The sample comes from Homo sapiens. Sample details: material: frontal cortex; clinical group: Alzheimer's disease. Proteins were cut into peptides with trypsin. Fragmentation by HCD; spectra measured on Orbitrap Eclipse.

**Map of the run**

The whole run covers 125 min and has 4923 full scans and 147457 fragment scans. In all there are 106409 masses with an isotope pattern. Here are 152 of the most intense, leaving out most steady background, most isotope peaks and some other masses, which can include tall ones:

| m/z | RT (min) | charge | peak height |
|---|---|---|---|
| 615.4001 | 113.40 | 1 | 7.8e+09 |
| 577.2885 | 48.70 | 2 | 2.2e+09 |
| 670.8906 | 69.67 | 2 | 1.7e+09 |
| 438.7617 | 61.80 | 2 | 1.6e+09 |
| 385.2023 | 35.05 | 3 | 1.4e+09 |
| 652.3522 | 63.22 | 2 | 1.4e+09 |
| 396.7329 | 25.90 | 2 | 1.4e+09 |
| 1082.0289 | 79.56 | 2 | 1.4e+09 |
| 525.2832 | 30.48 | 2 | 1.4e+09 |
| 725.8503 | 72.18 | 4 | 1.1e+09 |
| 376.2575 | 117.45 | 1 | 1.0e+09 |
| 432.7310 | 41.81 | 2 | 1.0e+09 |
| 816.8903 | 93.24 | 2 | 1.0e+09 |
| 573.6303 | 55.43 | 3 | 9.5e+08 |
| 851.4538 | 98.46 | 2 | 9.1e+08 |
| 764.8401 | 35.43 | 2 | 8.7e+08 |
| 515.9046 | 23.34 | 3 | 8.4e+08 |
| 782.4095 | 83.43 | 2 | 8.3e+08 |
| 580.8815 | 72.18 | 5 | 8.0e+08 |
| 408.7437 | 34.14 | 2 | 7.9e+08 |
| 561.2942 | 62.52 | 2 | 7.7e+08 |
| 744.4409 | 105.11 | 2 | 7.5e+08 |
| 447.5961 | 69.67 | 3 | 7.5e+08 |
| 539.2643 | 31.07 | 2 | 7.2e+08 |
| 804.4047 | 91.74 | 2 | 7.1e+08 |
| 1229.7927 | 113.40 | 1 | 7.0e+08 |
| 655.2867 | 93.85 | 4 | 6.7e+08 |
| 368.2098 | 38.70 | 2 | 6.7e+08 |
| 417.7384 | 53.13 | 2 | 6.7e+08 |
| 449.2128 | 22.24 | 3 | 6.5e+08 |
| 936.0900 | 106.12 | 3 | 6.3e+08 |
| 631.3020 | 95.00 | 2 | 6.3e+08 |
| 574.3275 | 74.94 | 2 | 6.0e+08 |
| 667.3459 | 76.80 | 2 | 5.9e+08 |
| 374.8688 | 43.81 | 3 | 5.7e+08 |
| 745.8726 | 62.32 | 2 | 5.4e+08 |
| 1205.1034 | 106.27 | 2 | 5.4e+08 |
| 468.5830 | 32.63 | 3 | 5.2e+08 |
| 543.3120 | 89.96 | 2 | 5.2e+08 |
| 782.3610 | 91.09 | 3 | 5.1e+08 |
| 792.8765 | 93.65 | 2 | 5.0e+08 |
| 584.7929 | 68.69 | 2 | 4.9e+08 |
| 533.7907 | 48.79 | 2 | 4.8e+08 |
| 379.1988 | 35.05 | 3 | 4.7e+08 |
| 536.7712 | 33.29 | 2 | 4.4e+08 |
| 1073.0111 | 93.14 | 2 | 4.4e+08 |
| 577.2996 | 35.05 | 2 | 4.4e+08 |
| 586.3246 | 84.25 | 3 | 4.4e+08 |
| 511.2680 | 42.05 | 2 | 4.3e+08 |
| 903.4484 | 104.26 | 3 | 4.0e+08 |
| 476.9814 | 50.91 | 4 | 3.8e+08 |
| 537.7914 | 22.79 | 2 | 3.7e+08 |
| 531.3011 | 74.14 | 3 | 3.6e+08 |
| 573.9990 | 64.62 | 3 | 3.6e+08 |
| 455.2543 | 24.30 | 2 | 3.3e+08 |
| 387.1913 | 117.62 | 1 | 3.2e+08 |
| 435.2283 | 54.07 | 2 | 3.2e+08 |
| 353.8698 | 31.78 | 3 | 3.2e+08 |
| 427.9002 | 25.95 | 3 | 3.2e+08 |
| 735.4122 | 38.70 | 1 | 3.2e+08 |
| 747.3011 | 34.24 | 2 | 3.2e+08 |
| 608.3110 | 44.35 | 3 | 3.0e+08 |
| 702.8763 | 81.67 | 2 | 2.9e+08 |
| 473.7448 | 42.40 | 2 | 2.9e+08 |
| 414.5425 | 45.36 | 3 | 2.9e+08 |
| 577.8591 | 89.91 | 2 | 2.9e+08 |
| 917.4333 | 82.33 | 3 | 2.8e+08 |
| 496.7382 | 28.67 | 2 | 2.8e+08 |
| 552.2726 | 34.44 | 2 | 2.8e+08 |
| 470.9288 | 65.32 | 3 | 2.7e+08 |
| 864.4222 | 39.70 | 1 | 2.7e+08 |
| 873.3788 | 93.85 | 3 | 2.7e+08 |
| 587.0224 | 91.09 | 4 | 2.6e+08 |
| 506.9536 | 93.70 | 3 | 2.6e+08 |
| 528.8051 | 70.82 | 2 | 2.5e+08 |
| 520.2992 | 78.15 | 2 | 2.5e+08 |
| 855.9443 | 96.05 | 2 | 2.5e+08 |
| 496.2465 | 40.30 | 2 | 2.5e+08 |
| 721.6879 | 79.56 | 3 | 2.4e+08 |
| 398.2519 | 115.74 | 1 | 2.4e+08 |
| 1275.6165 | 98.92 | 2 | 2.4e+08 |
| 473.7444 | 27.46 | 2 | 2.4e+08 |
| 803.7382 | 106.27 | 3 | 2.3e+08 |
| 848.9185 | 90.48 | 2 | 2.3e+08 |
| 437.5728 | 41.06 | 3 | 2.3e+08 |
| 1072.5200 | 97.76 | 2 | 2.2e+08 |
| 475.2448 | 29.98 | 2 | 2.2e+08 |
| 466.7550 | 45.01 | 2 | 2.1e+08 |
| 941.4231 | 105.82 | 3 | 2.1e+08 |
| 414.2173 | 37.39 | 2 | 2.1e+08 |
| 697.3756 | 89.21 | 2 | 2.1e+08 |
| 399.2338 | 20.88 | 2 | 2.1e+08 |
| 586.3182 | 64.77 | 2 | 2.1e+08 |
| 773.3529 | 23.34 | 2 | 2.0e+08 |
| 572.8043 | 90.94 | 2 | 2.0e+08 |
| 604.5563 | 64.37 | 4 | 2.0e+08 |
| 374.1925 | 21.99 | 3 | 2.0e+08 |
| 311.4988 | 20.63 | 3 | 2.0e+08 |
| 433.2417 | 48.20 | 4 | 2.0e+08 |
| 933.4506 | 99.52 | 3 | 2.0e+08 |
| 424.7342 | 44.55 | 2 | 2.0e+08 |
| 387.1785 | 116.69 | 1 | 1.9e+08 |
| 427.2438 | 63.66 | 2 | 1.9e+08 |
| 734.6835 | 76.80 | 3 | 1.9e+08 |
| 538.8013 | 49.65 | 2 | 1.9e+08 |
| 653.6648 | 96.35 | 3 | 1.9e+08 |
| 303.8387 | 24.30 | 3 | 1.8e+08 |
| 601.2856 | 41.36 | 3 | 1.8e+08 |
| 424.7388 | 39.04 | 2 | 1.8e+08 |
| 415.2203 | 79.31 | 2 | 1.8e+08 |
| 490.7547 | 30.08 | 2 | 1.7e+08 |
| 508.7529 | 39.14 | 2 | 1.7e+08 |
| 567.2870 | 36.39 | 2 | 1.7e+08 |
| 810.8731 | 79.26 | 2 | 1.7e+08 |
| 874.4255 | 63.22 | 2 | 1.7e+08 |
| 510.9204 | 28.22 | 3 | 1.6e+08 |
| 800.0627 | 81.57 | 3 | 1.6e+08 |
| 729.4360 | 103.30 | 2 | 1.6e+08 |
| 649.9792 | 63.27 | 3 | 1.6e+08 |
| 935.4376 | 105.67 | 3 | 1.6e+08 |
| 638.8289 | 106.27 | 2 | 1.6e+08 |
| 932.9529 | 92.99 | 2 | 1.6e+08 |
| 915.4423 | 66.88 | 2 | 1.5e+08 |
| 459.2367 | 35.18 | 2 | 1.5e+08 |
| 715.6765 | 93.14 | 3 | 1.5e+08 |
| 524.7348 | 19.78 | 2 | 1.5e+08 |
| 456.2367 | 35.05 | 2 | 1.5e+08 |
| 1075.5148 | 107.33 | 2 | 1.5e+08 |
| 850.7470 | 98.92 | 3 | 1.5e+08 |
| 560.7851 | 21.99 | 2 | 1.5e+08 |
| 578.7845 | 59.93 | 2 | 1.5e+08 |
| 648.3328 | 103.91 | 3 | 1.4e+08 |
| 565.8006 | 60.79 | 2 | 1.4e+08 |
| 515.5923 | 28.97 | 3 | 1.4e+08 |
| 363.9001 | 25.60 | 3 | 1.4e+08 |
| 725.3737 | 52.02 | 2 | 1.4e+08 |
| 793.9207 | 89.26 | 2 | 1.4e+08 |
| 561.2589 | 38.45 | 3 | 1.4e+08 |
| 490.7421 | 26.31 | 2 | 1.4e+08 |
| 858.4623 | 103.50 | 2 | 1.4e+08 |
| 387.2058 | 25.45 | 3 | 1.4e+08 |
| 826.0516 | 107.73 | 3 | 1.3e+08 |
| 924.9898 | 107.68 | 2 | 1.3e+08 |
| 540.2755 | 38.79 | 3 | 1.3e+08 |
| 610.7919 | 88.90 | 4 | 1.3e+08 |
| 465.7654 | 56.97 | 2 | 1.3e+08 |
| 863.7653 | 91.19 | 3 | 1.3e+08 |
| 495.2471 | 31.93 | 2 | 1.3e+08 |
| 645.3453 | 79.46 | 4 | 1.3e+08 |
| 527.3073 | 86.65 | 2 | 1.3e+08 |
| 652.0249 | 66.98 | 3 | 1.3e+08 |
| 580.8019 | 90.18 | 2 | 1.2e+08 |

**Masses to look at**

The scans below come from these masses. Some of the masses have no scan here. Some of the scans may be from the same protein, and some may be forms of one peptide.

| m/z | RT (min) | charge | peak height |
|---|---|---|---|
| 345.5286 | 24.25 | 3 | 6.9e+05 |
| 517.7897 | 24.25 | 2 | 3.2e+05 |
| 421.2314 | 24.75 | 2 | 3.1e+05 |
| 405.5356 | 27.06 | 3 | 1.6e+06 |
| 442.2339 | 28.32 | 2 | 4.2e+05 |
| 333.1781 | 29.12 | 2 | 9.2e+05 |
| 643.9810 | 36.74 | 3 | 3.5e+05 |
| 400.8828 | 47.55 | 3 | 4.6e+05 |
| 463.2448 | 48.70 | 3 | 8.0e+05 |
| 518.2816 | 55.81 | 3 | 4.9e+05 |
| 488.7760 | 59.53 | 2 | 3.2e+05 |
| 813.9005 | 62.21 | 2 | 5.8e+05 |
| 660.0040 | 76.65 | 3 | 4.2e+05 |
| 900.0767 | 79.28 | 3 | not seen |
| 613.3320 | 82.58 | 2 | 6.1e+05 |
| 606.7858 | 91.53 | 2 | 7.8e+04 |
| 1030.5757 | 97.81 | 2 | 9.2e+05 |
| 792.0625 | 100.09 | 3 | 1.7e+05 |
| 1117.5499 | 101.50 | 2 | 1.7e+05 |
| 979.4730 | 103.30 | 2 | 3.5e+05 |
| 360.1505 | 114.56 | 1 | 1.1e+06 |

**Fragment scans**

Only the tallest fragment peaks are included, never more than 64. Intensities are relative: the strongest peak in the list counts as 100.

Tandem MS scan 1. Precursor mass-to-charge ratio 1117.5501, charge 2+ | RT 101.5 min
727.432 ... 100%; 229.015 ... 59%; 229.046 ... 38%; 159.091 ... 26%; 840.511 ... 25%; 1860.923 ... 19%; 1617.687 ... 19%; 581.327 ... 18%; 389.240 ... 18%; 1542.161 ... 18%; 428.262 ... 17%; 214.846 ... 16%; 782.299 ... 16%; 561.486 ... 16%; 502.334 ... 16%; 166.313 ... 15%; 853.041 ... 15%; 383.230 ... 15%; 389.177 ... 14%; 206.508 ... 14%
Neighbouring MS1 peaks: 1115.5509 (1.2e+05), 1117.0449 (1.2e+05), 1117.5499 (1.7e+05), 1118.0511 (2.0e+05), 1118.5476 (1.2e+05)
What each peak is:
159.091 immonium W
389.240 y3
581.327 int. PQILE
727.432 y6
840.511 y7
Sequence: VLGWGGSYDDDTQLPQILEK
Match probability: 60%
Other contenders: none close
Protein: Diacylglycerol kinase eta (DGKH, Q86XP1), if the peptide is right

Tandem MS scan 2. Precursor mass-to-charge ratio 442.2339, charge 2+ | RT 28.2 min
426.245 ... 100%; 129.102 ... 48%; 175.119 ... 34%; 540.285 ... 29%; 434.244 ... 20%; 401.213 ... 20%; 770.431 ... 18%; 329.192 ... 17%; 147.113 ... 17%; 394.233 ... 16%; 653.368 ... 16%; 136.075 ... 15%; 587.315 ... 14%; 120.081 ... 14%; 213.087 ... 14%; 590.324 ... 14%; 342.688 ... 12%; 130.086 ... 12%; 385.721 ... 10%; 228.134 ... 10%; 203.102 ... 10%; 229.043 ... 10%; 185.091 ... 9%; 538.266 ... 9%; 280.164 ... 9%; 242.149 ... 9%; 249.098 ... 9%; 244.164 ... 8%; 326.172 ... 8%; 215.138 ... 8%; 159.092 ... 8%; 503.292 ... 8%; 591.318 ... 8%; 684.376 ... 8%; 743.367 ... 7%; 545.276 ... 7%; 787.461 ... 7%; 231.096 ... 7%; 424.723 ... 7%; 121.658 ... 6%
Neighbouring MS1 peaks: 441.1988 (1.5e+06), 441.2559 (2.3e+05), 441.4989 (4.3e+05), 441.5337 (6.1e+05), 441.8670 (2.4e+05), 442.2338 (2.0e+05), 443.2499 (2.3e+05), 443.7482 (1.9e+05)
What each peak is:
175.119 y1
203.102 a2
213.087 b2-18
231.096 b2
326.172 b3-18
329.192 y3
426.245 y4
540.285 y5
653.368 y6
Sequence: ETLNPPGR
Match probability: 99%
Other contenders: none close
Protein: Ribosomal oxygenase 1 (RIOX1, Q9H6W3)

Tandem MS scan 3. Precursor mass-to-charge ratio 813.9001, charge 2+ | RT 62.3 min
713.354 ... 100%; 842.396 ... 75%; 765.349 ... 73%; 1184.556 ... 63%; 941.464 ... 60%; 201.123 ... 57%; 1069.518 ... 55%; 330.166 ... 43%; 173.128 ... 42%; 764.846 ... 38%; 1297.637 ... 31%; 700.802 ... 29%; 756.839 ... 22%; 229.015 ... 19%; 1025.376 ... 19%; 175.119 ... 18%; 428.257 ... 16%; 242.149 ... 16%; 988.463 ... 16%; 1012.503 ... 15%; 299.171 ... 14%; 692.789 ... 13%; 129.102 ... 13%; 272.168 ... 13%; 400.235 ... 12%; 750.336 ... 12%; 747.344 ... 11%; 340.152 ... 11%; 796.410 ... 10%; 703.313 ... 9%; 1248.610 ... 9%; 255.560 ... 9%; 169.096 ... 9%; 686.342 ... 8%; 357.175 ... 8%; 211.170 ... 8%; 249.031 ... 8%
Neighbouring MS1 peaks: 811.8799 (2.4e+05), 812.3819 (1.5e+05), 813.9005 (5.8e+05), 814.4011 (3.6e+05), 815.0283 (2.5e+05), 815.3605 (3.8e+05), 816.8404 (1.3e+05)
What each peak is:
169.096 int. AP
173.128 a2
175.119 y1
201.123 b2
272.168 y2
330.166 b3
357.175 int. LN(+0.98)GA
400.235 y4
686.342 b7
713.354 y7
842.396 y8
941.464 y9
1012.503 y10
1069.518 y11
1184.556 y12
1297.637 y13
Sequence: SLELN(+0.98)GAVEPSEGAPR
Match probability: 99%
Other contenders: none close
Protein: Striatin-4 (STRN4, Q9NRL3)

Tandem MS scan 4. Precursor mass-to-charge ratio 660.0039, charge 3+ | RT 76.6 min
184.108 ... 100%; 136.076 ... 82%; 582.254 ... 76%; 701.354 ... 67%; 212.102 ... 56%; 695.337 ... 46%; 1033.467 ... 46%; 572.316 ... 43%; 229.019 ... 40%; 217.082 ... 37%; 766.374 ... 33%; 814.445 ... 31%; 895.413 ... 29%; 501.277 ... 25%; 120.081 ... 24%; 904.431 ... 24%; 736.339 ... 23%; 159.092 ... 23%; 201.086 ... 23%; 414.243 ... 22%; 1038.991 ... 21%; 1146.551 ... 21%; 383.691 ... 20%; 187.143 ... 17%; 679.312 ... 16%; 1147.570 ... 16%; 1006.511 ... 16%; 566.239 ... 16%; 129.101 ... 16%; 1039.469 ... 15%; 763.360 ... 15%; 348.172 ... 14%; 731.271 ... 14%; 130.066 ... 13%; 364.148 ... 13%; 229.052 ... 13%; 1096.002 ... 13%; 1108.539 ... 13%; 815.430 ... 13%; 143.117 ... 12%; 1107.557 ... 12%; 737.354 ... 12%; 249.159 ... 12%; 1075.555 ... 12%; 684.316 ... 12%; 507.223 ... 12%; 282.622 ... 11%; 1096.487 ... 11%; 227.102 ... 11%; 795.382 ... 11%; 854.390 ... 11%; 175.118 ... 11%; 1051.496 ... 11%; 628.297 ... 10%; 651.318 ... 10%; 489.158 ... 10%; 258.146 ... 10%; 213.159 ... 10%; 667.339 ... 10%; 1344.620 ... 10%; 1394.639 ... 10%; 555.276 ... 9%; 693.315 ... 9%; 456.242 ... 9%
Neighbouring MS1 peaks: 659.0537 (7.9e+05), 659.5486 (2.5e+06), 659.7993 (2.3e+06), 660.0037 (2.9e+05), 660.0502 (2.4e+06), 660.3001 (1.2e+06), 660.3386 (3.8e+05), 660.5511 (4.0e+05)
What each peak is:
136.076 immonium Y
175.118 y1
227.102 b2
414.243 y4
501.277 y5
566.239 b5-18
572.316 y6
679.312 b6-18
701.354 y7
736.339 b7-18
814.445 y8
904.431 b9-18
1033.467 b10-18
1051.496 b10
1146.551 b11-18
Sequence: EPYGHLGPAELLEASPAAR
Match probability: 90%
Other contenders: none close
Protein: Ribosomal oxygenase 1 (RIOX1, Q9H6W3)

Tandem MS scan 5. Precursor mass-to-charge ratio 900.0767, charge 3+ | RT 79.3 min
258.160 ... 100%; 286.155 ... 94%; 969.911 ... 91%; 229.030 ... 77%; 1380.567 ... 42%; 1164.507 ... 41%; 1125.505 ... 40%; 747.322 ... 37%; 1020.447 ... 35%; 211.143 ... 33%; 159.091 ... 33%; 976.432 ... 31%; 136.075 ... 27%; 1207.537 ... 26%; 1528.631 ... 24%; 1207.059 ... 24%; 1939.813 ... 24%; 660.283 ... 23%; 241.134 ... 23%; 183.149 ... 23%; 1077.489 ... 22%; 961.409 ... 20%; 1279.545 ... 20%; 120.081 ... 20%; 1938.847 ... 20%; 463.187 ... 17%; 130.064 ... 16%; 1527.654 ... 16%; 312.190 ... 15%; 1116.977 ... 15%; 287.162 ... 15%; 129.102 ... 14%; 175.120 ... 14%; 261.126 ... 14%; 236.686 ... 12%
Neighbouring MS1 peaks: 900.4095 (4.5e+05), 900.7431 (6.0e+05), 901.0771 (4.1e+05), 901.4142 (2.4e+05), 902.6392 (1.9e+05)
What each peak is:
120.081 immonium F
136.075 immonium Y
159.091 immonium W
175.120 y1
183.149 int. PL-28
211.143 int. PL
258.160 a2
261.126 int. YP
286.155 b2
312.190 int. PLT
660.283 y5
747.322 y6
961.409 y17-17^2+
969.911 y17^2+
976.432 y8
1020.447 y18^2+
1077.489 y9
1116.977 y20-17^2+
1125.505 y20^2+
1164.507 y10
1207.059 y21^2+
1279.545 y11
1380.567 y12
1527.654 y13
1938.847 y17
Sequence: WVYPLTPEANFTDSTTQSC(+57.02)THSR
Match probability: 99%
Other contenders: none close
Protein: Translation initiation factor eIF2B subunit epsilon (EIF2B5, Q13144)

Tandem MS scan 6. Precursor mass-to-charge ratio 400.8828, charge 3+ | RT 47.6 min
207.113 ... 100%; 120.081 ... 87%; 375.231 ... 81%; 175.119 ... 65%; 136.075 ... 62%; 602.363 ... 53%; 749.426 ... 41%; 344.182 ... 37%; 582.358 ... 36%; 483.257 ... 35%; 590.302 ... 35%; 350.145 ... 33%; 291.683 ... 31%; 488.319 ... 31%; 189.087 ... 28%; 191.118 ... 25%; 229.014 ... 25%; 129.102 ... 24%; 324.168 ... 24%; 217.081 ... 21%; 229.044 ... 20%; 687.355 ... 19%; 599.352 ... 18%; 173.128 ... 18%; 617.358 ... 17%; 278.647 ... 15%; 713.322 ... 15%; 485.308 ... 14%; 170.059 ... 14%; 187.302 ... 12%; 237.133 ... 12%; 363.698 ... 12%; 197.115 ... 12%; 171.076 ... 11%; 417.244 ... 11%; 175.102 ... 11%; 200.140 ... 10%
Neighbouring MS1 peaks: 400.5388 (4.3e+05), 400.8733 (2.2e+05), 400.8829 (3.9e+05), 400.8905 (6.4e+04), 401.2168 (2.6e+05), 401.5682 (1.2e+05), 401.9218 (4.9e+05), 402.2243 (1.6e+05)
What each peak is:
136.075 immonium Y
175.119 y1
237.133 b2
324.168 b3
375.231 y3
488.319 y4
599.352 y5-18
617.358 y5
713.322 b6
Sequence: VHSPYEISIR
Match probability: 99%
Other contenders: none close
Protein: Synaptosomal-associated protein 47 (SNAP47, Q5SQN1)

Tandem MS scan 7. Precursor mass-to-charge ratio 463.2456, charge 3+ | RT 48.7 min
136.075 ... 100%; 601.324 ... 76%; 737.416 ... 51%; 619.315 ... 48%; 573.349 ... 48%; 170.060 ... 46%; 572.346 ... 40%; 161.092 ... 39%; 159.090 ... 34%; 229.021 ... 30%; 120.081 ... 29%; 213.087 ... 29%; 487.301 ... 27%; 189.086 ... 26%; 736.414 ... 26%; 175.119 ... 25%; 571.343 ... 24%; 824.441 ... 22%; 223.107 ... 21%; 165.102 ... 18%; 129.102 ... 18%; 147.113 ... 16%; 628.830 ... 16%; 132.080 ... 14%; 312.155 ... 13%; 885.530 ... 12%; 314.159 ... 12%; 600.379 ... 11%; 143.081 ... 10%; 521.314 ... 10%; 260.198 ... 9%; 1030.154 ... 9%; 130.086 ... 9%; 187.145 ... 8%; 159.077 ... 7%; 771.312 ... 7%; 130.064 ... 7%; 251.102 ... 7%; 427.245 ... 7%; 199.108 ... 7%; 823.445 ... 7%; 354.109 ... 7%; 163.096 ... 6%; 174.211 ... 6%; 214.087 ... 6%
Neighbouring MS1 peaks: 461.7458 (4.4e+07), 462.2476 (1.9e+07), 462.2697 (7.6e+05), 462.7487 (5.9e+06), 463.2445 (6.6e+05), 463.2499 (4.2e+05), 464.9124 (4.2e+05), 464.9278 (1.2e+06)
What each peak is:
159.090 immonium W
175.119 y1
487.301 y4
521.314 y9^2+
600.379 y5
601.324 y10^2+
771.312 b6-17
885.530 y8
Sequence: WC(+57.02)RPTSLNVVR
Match probability: 95%
Other contenders: none close
Protein: Translation initiation factor eIF2B subunit epsilon (EIF2B5, Q13144)

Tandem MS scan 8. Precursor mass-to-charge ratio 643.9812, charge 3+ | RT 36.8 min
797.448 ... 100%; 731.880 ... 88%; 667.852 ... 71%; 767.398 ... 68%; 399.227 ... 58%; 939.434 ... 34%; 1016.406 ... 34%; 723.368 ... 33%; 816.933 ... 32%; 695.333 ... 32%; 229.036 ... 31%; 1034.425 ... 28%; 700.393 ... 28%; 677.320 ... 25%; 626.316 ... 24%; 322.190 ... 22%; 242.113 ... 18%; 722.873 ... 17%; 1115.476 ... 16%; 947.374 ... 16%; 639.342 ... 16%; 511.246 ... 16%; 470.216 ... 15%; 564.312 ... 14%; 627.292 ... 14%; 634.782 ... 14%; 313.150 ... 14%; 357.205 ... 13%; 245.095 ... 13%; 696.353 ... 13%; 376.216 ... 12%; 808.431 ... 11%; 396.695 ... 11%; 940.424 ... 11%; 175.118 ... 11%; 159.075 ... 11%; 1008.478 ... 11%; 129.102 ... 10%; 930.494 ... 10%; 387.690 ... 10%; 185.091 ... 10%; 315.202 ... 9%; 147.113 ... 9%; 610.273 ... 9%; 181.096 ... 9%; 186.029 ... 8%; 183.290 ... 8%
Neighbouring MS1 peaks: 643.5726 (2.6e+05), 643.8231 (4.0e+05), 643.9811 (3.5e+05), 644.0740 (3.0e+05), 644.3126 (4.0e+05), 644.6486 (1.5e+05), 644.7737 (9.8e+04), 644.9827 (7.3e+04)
What each peak is:
129.102 y1-18
147.113 y1
159.075 b2
322.190 y7^2+
376.216 y4
399.227 y9^2+
700.393 y8
797.448 y9
947.374 b9
1016.406 b10-18
1034.425 b10
1115.476 b11-18
Sequence: ASYGHSQTDSVPGPAVAASK
Match probability: 90%
Other contenders: none close
Protein: Diacylglycerol kinase eta (DGKH, Q86XP1)
Likely interfering peptide: SPGAPTPSPM(+15.99)VAQGTQTPHRPSTPR/4 at m/z 643.57, with y1 175.118, b2 185.091, b3 242.113, b4 313.150, b6 511.246, b8 695.333

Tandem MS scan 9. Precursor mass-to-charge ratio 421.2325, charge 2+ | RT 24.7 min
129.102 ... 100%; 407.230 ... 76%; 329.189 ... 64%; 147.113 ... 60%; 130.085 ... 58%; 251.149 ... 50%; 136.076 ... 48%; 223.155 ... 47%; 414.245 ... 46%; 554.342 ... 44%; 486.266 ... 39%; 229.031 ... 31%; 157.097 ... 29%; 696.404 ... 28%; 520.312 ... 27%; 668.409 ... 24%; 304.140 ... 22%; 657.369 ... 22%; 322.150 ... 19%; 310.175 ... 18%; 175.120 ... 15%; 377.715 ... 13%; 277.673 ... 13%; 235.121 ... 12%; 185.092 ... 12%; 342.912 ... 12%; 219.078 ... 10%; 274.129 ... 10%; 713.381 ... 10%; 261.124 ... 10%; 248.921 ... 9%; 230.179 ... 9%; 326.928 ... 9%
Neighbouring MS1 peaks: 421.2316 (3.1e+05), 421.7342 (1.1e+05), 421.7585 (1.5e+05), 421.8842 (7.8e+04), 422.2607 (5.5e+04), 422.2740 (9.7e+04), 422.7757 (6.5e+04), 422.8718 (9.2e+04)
What each peak is:
129.102 y1-18
130.085 y1-17
136.076 immonium Y
147.113 y1
157.097 a2
185.092 b2
223.155 int. HI-28
235.121 int. PH
251.149 int. HI
261.124 int. PY
304.140 b3-18
310.175 y2
322.150 b3
329.189 y5^2+
377.715 y6^2+
407.230 y3
520.312 y4
657.369 y5
Sequence: SPHIPYK
Match probability: 99%
Other contenders: none close
Protein: Ubiquitin carboxyl-terminal hydrolase 22 (USP22, Q9UPT9)

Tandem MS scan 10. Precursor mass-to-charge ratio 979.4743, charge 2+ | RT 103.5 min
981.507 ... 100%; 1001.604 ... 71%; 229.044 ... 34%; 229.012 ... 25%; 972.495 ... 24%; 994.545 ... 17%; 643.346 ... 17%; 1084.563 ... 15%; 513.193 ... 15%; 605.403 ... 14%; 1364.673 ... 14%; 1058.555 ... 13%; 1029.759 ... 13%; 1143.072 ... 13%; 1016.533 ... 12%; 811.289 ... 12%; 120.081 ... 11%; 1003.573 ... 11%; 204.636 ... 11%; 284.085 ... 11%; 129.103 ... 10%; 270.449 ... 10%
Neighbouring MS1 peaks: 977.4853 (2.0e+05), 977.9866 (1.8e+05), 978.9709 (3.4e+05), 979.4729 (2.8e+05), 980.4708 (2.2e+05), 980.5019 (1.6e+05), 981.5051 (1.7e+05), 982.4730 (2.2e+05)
What each peak is:
129.103 y1-18
643.346 y6
1084.563 b10
Sequence: LSGNTHYTPLC(+57.02)APTSPNK
Match probability: 60%
Other contenders: none close
Protein: C2 domain-containing protein 3 (C2CD3, Q4AC94), if the peptide is right

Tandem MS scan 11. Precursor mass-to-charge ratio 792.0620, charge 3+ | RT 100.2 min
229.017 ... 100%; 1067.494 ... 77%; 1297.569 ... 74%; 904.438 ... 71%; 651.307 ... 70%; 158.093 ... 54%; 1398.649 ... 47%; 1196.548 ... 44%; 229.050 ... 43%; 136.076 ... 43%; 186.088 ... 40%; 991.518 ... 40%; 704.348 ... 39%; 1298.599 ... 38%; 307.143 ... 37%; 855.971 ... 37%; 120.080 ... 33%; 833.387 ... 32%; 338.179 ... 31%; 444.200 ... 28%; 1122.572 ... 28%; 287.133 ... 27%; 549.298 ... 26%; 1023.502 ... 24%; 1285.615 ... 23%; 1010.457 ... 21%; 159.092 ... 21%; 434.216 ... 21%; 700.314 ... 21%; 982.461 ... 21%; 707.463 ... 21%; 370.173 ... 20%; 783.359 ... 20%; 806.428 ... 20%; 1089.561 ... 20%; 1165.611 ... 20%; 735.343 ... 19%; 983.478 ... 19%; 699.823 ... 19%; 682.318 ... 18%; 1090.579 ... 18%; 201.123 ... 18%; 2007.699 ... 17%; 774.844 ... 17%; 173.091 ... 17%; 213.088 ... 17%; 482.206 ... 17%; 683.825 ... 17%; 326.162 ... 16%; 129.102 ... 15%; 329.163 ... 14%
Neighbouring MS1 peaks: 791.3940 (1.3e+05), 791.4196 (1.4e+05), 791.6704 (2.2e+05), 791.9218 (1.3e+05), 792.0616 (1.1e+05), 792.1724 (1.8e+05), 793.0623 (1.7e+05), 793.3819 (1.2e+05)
What each peak is:
136.076 immonium Y
158.093 y1-17
326.162 y5^2+
338.179 y2
651.307 y5
704.348 b7-18
1089.561 y9
1122.572 b11
1285.615 b12
Sequence: LGTDPTHVMGLYPDLLPTDYR
Match probability: 60%
Other contenders: none close
Protein: Vam6/Vps39-like protein (VPS39, Q96JC1), if the peptide is right

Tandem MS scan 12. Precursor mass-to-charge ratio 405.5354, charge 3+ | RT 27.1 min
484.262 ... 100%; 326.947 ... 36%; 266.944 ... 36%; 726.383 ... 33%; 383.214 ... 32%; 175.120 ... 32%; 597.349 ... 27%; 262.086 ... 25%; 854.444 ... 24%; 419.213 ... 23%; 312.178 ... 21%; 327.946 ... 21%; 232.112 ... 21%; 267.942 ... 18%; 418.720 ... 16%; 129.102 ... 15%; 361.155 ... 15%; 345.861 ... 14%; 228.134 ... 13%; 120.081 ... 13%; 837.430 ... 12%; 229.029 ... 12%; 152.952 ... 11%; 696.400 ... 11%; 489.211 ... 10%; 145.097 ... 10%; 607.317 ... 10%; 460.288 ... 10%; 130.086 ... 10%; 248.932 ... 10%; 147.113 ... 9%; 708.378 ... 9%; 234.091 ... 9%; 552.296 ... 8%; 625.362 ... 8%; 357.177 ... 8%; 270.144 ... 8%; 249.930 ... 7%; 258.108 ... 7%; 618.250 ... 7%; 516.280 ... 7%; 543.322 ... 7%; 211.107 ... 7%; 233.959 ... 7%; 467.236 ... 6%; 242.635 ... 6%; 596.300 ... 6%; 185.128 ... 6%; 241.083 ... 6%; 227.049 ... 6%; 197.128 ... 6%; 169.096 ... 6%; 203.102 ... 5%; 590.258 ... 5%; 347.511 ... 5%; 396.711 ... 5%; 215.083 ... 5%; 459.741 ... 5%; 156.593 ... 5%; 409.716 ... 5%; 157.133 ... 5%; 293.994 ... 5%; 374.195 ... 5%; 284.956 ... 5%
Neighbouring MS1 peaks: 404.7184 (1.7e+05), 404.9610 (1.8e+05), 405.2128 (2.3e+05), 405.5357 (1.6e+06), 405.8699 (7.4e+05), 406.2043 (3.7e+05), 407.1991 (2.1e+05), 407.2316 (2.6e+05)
What each peak is:
156.593 y2^2+
175.120 y1
228.134 int. VQ
234.091 a2
242.635 y4^2+
258.108 int. QE
262.086 b2
312.178 y2
357.177 int. VQE
361.155 b3
383.214 y3
418.720 y7-18^2+
419.213 y7-17^2+
467.236 y4-17
484.262 y4
489.211 b4
590.258 a5
597.349 y5
618.250 b5
708.378 y6-18
726.383 y6
837.430 y7-17
854.444 y7
Sequence: TC(+57.02)VQEITAHR
Match probability: 99%
Other contenders: none close
Protein: Striatin-4 (STRN4, Q9NRL3) (or a close relative)

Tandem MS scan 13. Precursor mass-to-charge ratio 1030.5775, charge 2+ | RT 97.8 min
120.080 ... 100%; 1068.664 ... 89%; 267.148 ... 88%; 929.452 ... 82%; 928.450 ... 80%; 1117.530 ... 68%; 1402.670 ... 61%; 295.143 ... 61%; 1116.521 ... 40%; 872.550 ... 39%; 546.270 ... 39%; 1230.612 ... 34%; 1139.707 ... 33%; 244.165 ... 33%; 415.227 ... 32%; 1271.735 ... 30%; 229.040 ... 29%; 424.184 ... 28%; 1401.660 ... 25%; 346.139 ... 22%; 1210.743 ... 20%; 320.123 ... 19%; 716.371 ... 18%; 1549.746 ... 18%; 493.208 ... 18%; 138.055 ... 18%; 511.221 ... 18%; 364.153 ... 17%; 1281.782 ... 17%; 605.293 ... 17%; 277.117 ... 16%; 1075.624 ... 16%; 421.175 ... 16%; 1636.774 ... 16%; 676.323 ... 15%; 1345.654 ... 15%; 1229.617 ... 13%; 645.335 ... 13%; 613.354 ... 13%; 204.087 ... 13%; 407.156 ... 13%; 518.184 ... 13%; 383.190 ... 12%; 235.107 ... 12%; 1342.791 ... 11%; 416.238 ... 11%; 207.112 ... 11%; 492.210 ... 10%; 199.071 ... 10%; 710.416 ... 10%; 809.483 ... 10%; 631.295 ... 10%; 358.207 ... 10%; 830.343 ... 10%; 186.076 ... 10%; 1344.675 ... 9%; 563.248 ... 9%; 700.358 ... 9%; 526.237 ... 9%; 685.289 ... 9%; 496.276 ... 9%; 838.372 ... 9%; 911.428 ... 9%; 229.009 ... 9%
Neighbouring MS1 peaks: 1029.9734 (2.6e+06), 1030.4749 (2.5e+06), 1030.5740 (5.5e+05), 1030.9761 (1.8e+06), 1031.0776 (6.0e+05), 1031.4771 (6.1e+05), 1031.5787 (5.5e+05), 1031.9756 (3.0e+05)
What each peak is: no ion series assigned
Sequence: unknown

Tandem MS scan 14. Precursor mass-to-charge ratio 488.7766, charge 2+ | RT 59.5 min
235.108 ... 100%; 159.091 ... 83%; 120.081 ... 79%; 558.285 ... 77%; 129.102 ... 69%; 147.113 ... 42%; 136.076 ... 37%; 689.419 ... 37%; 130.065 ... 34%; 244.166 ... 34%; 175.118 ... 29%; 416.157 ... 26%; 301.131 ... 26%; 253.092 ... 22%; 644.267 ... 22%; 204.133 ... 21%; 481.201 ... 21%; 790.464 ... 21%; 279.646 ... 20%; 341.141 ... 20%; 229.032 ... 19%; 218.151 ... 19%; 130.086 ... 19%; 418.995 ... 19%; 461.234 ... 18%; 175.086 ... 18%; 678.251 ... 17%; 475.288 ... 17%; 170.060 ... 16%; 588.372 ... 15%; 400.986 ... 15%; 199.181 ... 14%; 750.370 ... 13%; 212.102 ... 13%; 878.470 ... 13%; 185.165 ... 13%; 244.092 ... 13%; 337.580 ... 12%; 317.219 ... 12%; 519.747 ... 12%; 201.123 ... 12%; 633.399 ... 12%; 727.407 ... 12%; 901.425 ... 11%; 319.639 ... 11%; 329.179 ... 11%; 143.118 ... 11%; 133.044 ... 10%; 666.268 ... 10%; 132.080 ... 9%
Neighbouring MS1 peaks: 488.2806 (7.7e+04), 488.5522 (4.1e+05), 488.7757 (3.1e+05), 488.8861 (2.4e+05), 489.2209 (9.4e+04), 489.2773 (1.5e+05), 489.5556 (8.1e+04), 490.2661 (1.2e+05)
What each peak is:
129.102 y1-18
130.086 y1-17
147.113 y1
159.091 immonium W
204.133 y2
317.219 y3
329.179 int. ASIG
475.288 y5
588.372 y6
689.419 y7
790.464 y8
Sequence: WTTLASIGK
Match probability: 99%
Other contenders: none close
Protein: Diacylglycerol kinase eta (DGKH, Q86XP1) (or a close relative)
Likely interfering peptide: DFYHDLDPNEAK/3 at m/z 488.55, with y2 218.151, y4 461.234, y5 558.285, b5 678.251, y8 901.425

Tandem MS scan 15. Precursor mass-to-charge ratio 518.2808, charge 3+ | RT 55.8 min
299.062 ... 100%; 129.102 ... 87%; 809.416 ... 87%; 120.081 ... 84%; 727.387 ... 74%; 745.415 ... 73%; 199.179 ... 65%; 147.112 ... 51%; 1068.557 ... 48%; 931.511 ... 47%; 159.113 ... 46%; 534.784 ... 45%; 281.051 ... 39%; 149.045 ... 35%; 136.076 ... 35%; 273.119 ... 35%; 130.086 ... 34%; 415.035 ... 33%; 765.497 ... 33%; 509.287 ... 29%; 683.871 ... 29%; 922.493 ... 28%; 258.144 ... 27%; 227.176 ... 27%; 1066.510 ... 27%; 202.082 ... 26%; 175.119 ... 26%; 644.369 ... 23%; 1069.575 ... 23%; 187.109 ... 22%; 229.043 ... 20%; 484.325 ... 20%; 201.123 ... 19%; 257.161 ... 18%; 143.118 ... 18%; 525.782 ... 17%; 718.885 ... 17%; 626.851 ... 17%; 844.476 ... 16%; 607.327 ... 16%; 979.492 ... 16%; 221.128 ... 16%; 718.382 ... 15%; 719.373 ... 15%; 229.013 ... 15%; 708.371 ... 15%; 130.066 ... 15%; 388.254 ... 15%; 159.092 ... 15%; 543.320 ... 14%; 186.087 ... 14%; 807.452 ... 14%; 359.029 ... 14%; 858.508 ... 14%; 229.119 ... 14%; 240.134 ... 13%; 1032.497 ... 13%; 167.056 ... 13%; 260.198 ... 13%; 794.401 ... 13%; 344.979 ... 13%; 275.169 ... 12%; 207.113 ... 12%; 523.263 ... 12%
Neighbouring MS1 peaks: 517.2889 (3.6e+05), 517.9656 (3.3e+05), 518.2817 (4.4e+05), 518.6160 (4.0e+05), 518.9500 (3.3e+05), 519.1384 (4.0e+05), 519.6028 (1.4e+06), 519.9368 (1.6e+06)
What each peak is:
129.102 y1-18
130.086 y1-17
147.112 y1
159.113 a2
187.109 b2
257.161 y2-18
258.144 y2-17
273.119 int. SNA
275.169 y2
388.254 y3
525.782 y9-18^2+
534.784 y9^2+
626.851 y11^2+
683.871 y12^2+
718.382 y13-18^2+
718.885 y13-17^2+
727.387 y13^2+
745.415 y6
844.476 y7
931.511 y8
1068.557 y9
Sequence: VSNALHSVEVELQK
Match probability: 99%
Other contenders: none close
Protein: Diacylglycerol kinase eta (DGKH, Q86XP1)

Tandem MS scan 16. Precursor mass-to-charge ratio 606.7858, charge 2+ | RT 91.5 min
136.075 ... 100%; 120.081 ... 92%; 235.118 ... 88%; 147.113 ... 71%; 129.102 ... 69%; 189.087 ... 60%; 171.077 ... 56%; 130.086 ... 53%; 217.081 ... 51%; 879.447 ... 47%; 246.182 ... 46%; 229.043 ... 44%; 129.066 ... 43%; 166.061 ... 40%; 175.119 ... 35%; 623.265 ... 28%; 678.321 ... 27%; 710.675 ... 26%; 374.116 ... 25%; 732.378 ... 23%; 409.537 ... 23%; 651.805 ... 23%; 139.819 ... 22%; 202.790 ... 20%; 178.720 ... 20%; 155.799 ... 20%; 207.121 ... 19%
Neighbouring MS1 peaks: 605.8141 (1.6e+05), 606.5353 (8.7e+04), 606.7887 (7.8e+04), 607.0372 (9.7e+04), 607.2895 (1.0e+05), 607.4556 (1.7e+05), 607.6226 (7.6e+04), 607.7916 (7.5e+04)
What each peak is: no ion series assigned
Sequence: not identified

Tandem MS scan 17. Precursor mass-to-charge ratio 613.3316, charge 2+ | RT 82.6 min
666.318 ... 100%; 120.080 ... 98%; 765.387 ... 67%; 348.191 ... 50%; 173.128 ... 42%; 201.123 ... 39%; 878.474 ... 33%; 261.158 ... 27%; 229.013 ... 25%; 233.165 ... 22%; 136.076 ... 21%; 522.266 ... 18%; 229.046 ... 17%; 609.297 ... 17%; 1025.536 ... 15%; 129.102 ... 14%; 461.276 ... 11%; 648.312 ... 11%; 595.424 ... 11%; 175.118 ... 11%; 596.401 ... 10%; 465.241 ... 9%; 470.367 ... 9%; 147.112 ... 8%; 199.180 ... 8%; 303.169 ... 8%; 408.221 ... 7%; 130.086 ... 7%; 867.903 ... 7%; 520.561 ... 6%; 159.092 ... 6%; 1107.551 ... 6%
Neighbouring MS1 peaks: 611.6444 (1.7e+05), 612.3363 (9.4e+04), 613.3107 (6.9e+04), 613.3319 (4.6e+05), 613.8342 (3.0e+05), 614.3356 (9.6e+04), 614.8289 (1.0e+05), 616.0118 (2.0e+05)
What each peak is:
120.080 immonium F
129.102 y1-18
130.086 y1-17
147.112 y1
173.128 a2
201.123 b2
261.158 y3
348.191 b3
408.221 y4
461.276 b4
465.241 y5
522.266 y6
609.297 y7
648.312 y8-18
666.318 y8
765.387 y9
878.474 y10
1025.536 y11
Sequence: SLFLVGSGGFGGK
Match probability: 99%
Other contenders: none close
Protein: Peroxisomal multifunctional enzyme type 2 (HSD17B4, P51659)

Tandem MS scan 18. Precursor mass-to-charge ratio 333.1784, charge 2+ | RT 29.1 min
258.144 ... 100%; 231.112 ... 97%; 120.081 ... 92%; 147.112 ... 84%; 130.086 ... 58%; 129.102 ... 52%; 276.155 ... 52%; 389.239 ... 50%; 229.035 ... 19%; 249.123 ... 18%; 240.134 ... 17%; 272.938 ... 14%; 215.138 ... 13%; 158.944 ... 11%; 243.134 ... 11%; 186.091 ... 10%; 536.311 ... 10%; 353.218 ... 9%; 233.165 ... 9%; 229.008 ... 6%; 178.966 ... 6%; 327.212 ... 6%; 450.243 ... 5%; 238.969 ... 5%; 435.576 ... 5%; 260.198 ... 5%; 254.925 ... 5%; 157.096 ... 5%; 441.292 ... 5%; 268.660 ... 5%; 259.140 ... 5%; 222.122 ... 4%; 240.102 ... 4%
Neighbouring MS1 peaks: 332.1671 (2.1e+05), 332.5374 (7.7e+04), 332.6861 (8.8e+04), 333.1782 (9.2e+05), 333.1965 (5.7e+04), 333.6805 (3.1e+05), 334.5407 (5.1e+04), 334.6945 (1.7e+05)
What each peak is: no ion series assigned
Sequence: unknown

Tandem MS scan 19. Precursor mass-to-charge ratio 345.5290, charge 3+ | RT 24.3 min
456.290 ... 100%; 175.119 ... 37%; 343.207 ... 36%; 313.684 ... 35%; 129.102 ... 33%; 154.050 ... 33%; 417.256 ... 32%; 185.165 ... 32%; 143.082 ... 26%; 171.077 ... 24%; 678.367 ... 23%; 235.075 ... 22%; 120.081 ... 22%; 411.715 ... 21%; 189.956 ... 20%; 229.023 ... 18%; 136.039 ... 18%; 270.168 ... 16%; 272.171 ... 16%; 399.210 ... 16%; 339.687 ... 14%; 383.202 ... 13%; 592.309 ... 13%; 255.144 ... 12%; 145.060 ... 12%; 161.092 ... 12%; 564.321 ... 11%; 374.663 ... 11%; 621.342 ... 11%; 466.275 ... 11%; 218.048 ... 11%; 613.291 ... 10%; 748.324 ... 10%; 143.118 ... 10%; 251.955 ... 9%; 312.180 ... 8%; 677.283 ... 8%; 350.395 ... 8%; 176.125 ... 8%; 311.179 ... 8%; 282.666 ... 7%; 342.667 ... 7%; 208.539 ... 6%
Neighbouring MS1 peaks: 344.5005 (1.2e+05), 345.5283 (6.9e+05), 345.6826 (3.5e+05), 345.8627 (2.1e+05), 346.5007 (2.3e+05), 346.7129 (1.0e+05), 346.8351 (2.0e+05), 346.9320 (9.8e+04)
What each peak is:
120.081 immonium F
175.119 y1
185.165 a2
282.666 y5^2+
311.179 y6^2+
339.687 y7^2+
343.207 y3-17
383.202 y8^2+
411.715 y9^2+
417.256 y4
564.321 y5
621.342 y6
678.367 y7
Sequence: LVGSGGFGGKR
Match probability: 99%
Other contenders: none close
Protein: Peroxisomal multifunctional enzyme type 2 (HSD17B4, P51659)

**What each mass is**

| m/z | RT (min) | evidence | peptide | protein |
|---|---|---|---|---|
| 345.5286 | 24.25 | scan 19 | LVGSGGFGGKR | HSD17B4 |
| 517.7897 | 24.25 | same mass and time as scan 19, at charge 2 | LVGSGGFGGKR | HSD17B4 |
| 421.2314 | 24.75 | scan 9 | SPHIPYK | USP22 |
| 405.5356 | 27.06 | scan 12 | TC(+57.02)VQEITAHR | STRN4 (or a close relative) |
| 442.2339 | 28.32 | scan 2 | ETLNPPGR | RIOX1 |
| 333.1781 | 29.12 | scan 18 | no label | - |
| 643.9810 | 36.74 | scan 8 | ASYGHSQTDSVPGPAVAASK | DGKH |
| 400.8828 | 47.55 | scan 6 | VHSPYEISIR | SNAP47 |
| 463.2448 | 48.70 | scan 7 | WC(+57.02)RPTSLNVVR | EIF2B5 |
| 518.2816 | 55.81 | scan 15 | VSNALHSVEVELQK | DGKH |
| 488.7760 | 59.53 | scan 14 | WTTLASIGK | DGKH (or a close relative) |
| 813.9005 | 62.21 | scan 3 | SLELN(+0.98)GAVEPSEGAPR | STRN4 |
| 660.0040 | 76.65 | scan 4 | EPYGHLGPAELLEASPAAR | RIOX1 |
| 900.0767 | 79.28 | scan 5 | WVYPLTPEANFTDSTTQSC(+57.02)THSR | EIF2B5 |
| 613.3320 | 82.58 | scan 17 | SLFLVGSGGFGGK | HSD17B4 |
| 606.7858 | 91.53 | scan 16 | no label | - |
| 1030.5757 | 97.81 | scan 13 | no label | - |
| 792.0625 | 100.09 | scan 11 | LGTDPTHVMGLYPDLLPTDYR (uncertain) | VPS39, if the peptide is right |
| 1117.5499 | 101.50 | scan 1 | VLGWGGSYDDDTQLPQILEK (uncertain) | DGKH, if the peptide is right |
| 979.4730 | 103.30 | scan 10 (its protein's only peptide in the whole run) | LSGNTHYTPLC(+57.02)APTSPNK (uncertain) | C2CD3, if the peptide is right (rests on one peptide) |
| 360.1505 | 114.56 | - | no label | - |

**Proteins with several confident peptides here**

- Scans 2 and 4: 2 peptides of Ribosomal oxygenase 1 (RIOX1, Q9H6W3). These scans cover residues 95-113 and 273-280 of its 641 residues.
- Scans 3 and 12: 2 peptides of Striatin-4 (STRN4, Q9NRL3). These scans cover residues 206-221 and 712-721 of its 753 residues. 1 of the peptides could also come from a close relative.
- Scans 5 and 7: 2 peptides of Translation initiation factor eIF2B subunit epsilon (EIF2B5, Q13144). These scans cover residues 111-121 and 317-339 of its 721 residues.
- Scans 8, 14 and 15: 3 peptides of Diacylglycerol kinase eta (DGKH, Q86XP1). These scans cover residues 227-235, 690-709 and 1081-1094 of its 1220 residues. 1 of the peptides could also come from a close relative. Scan 1 may belong here too.
- Scans 17 and 19: 2 peptides of Peroxisomal multifunctional enzyme type 2 (HSD17B4, P51659). These scans cover residues 460-473 of its 736 residues.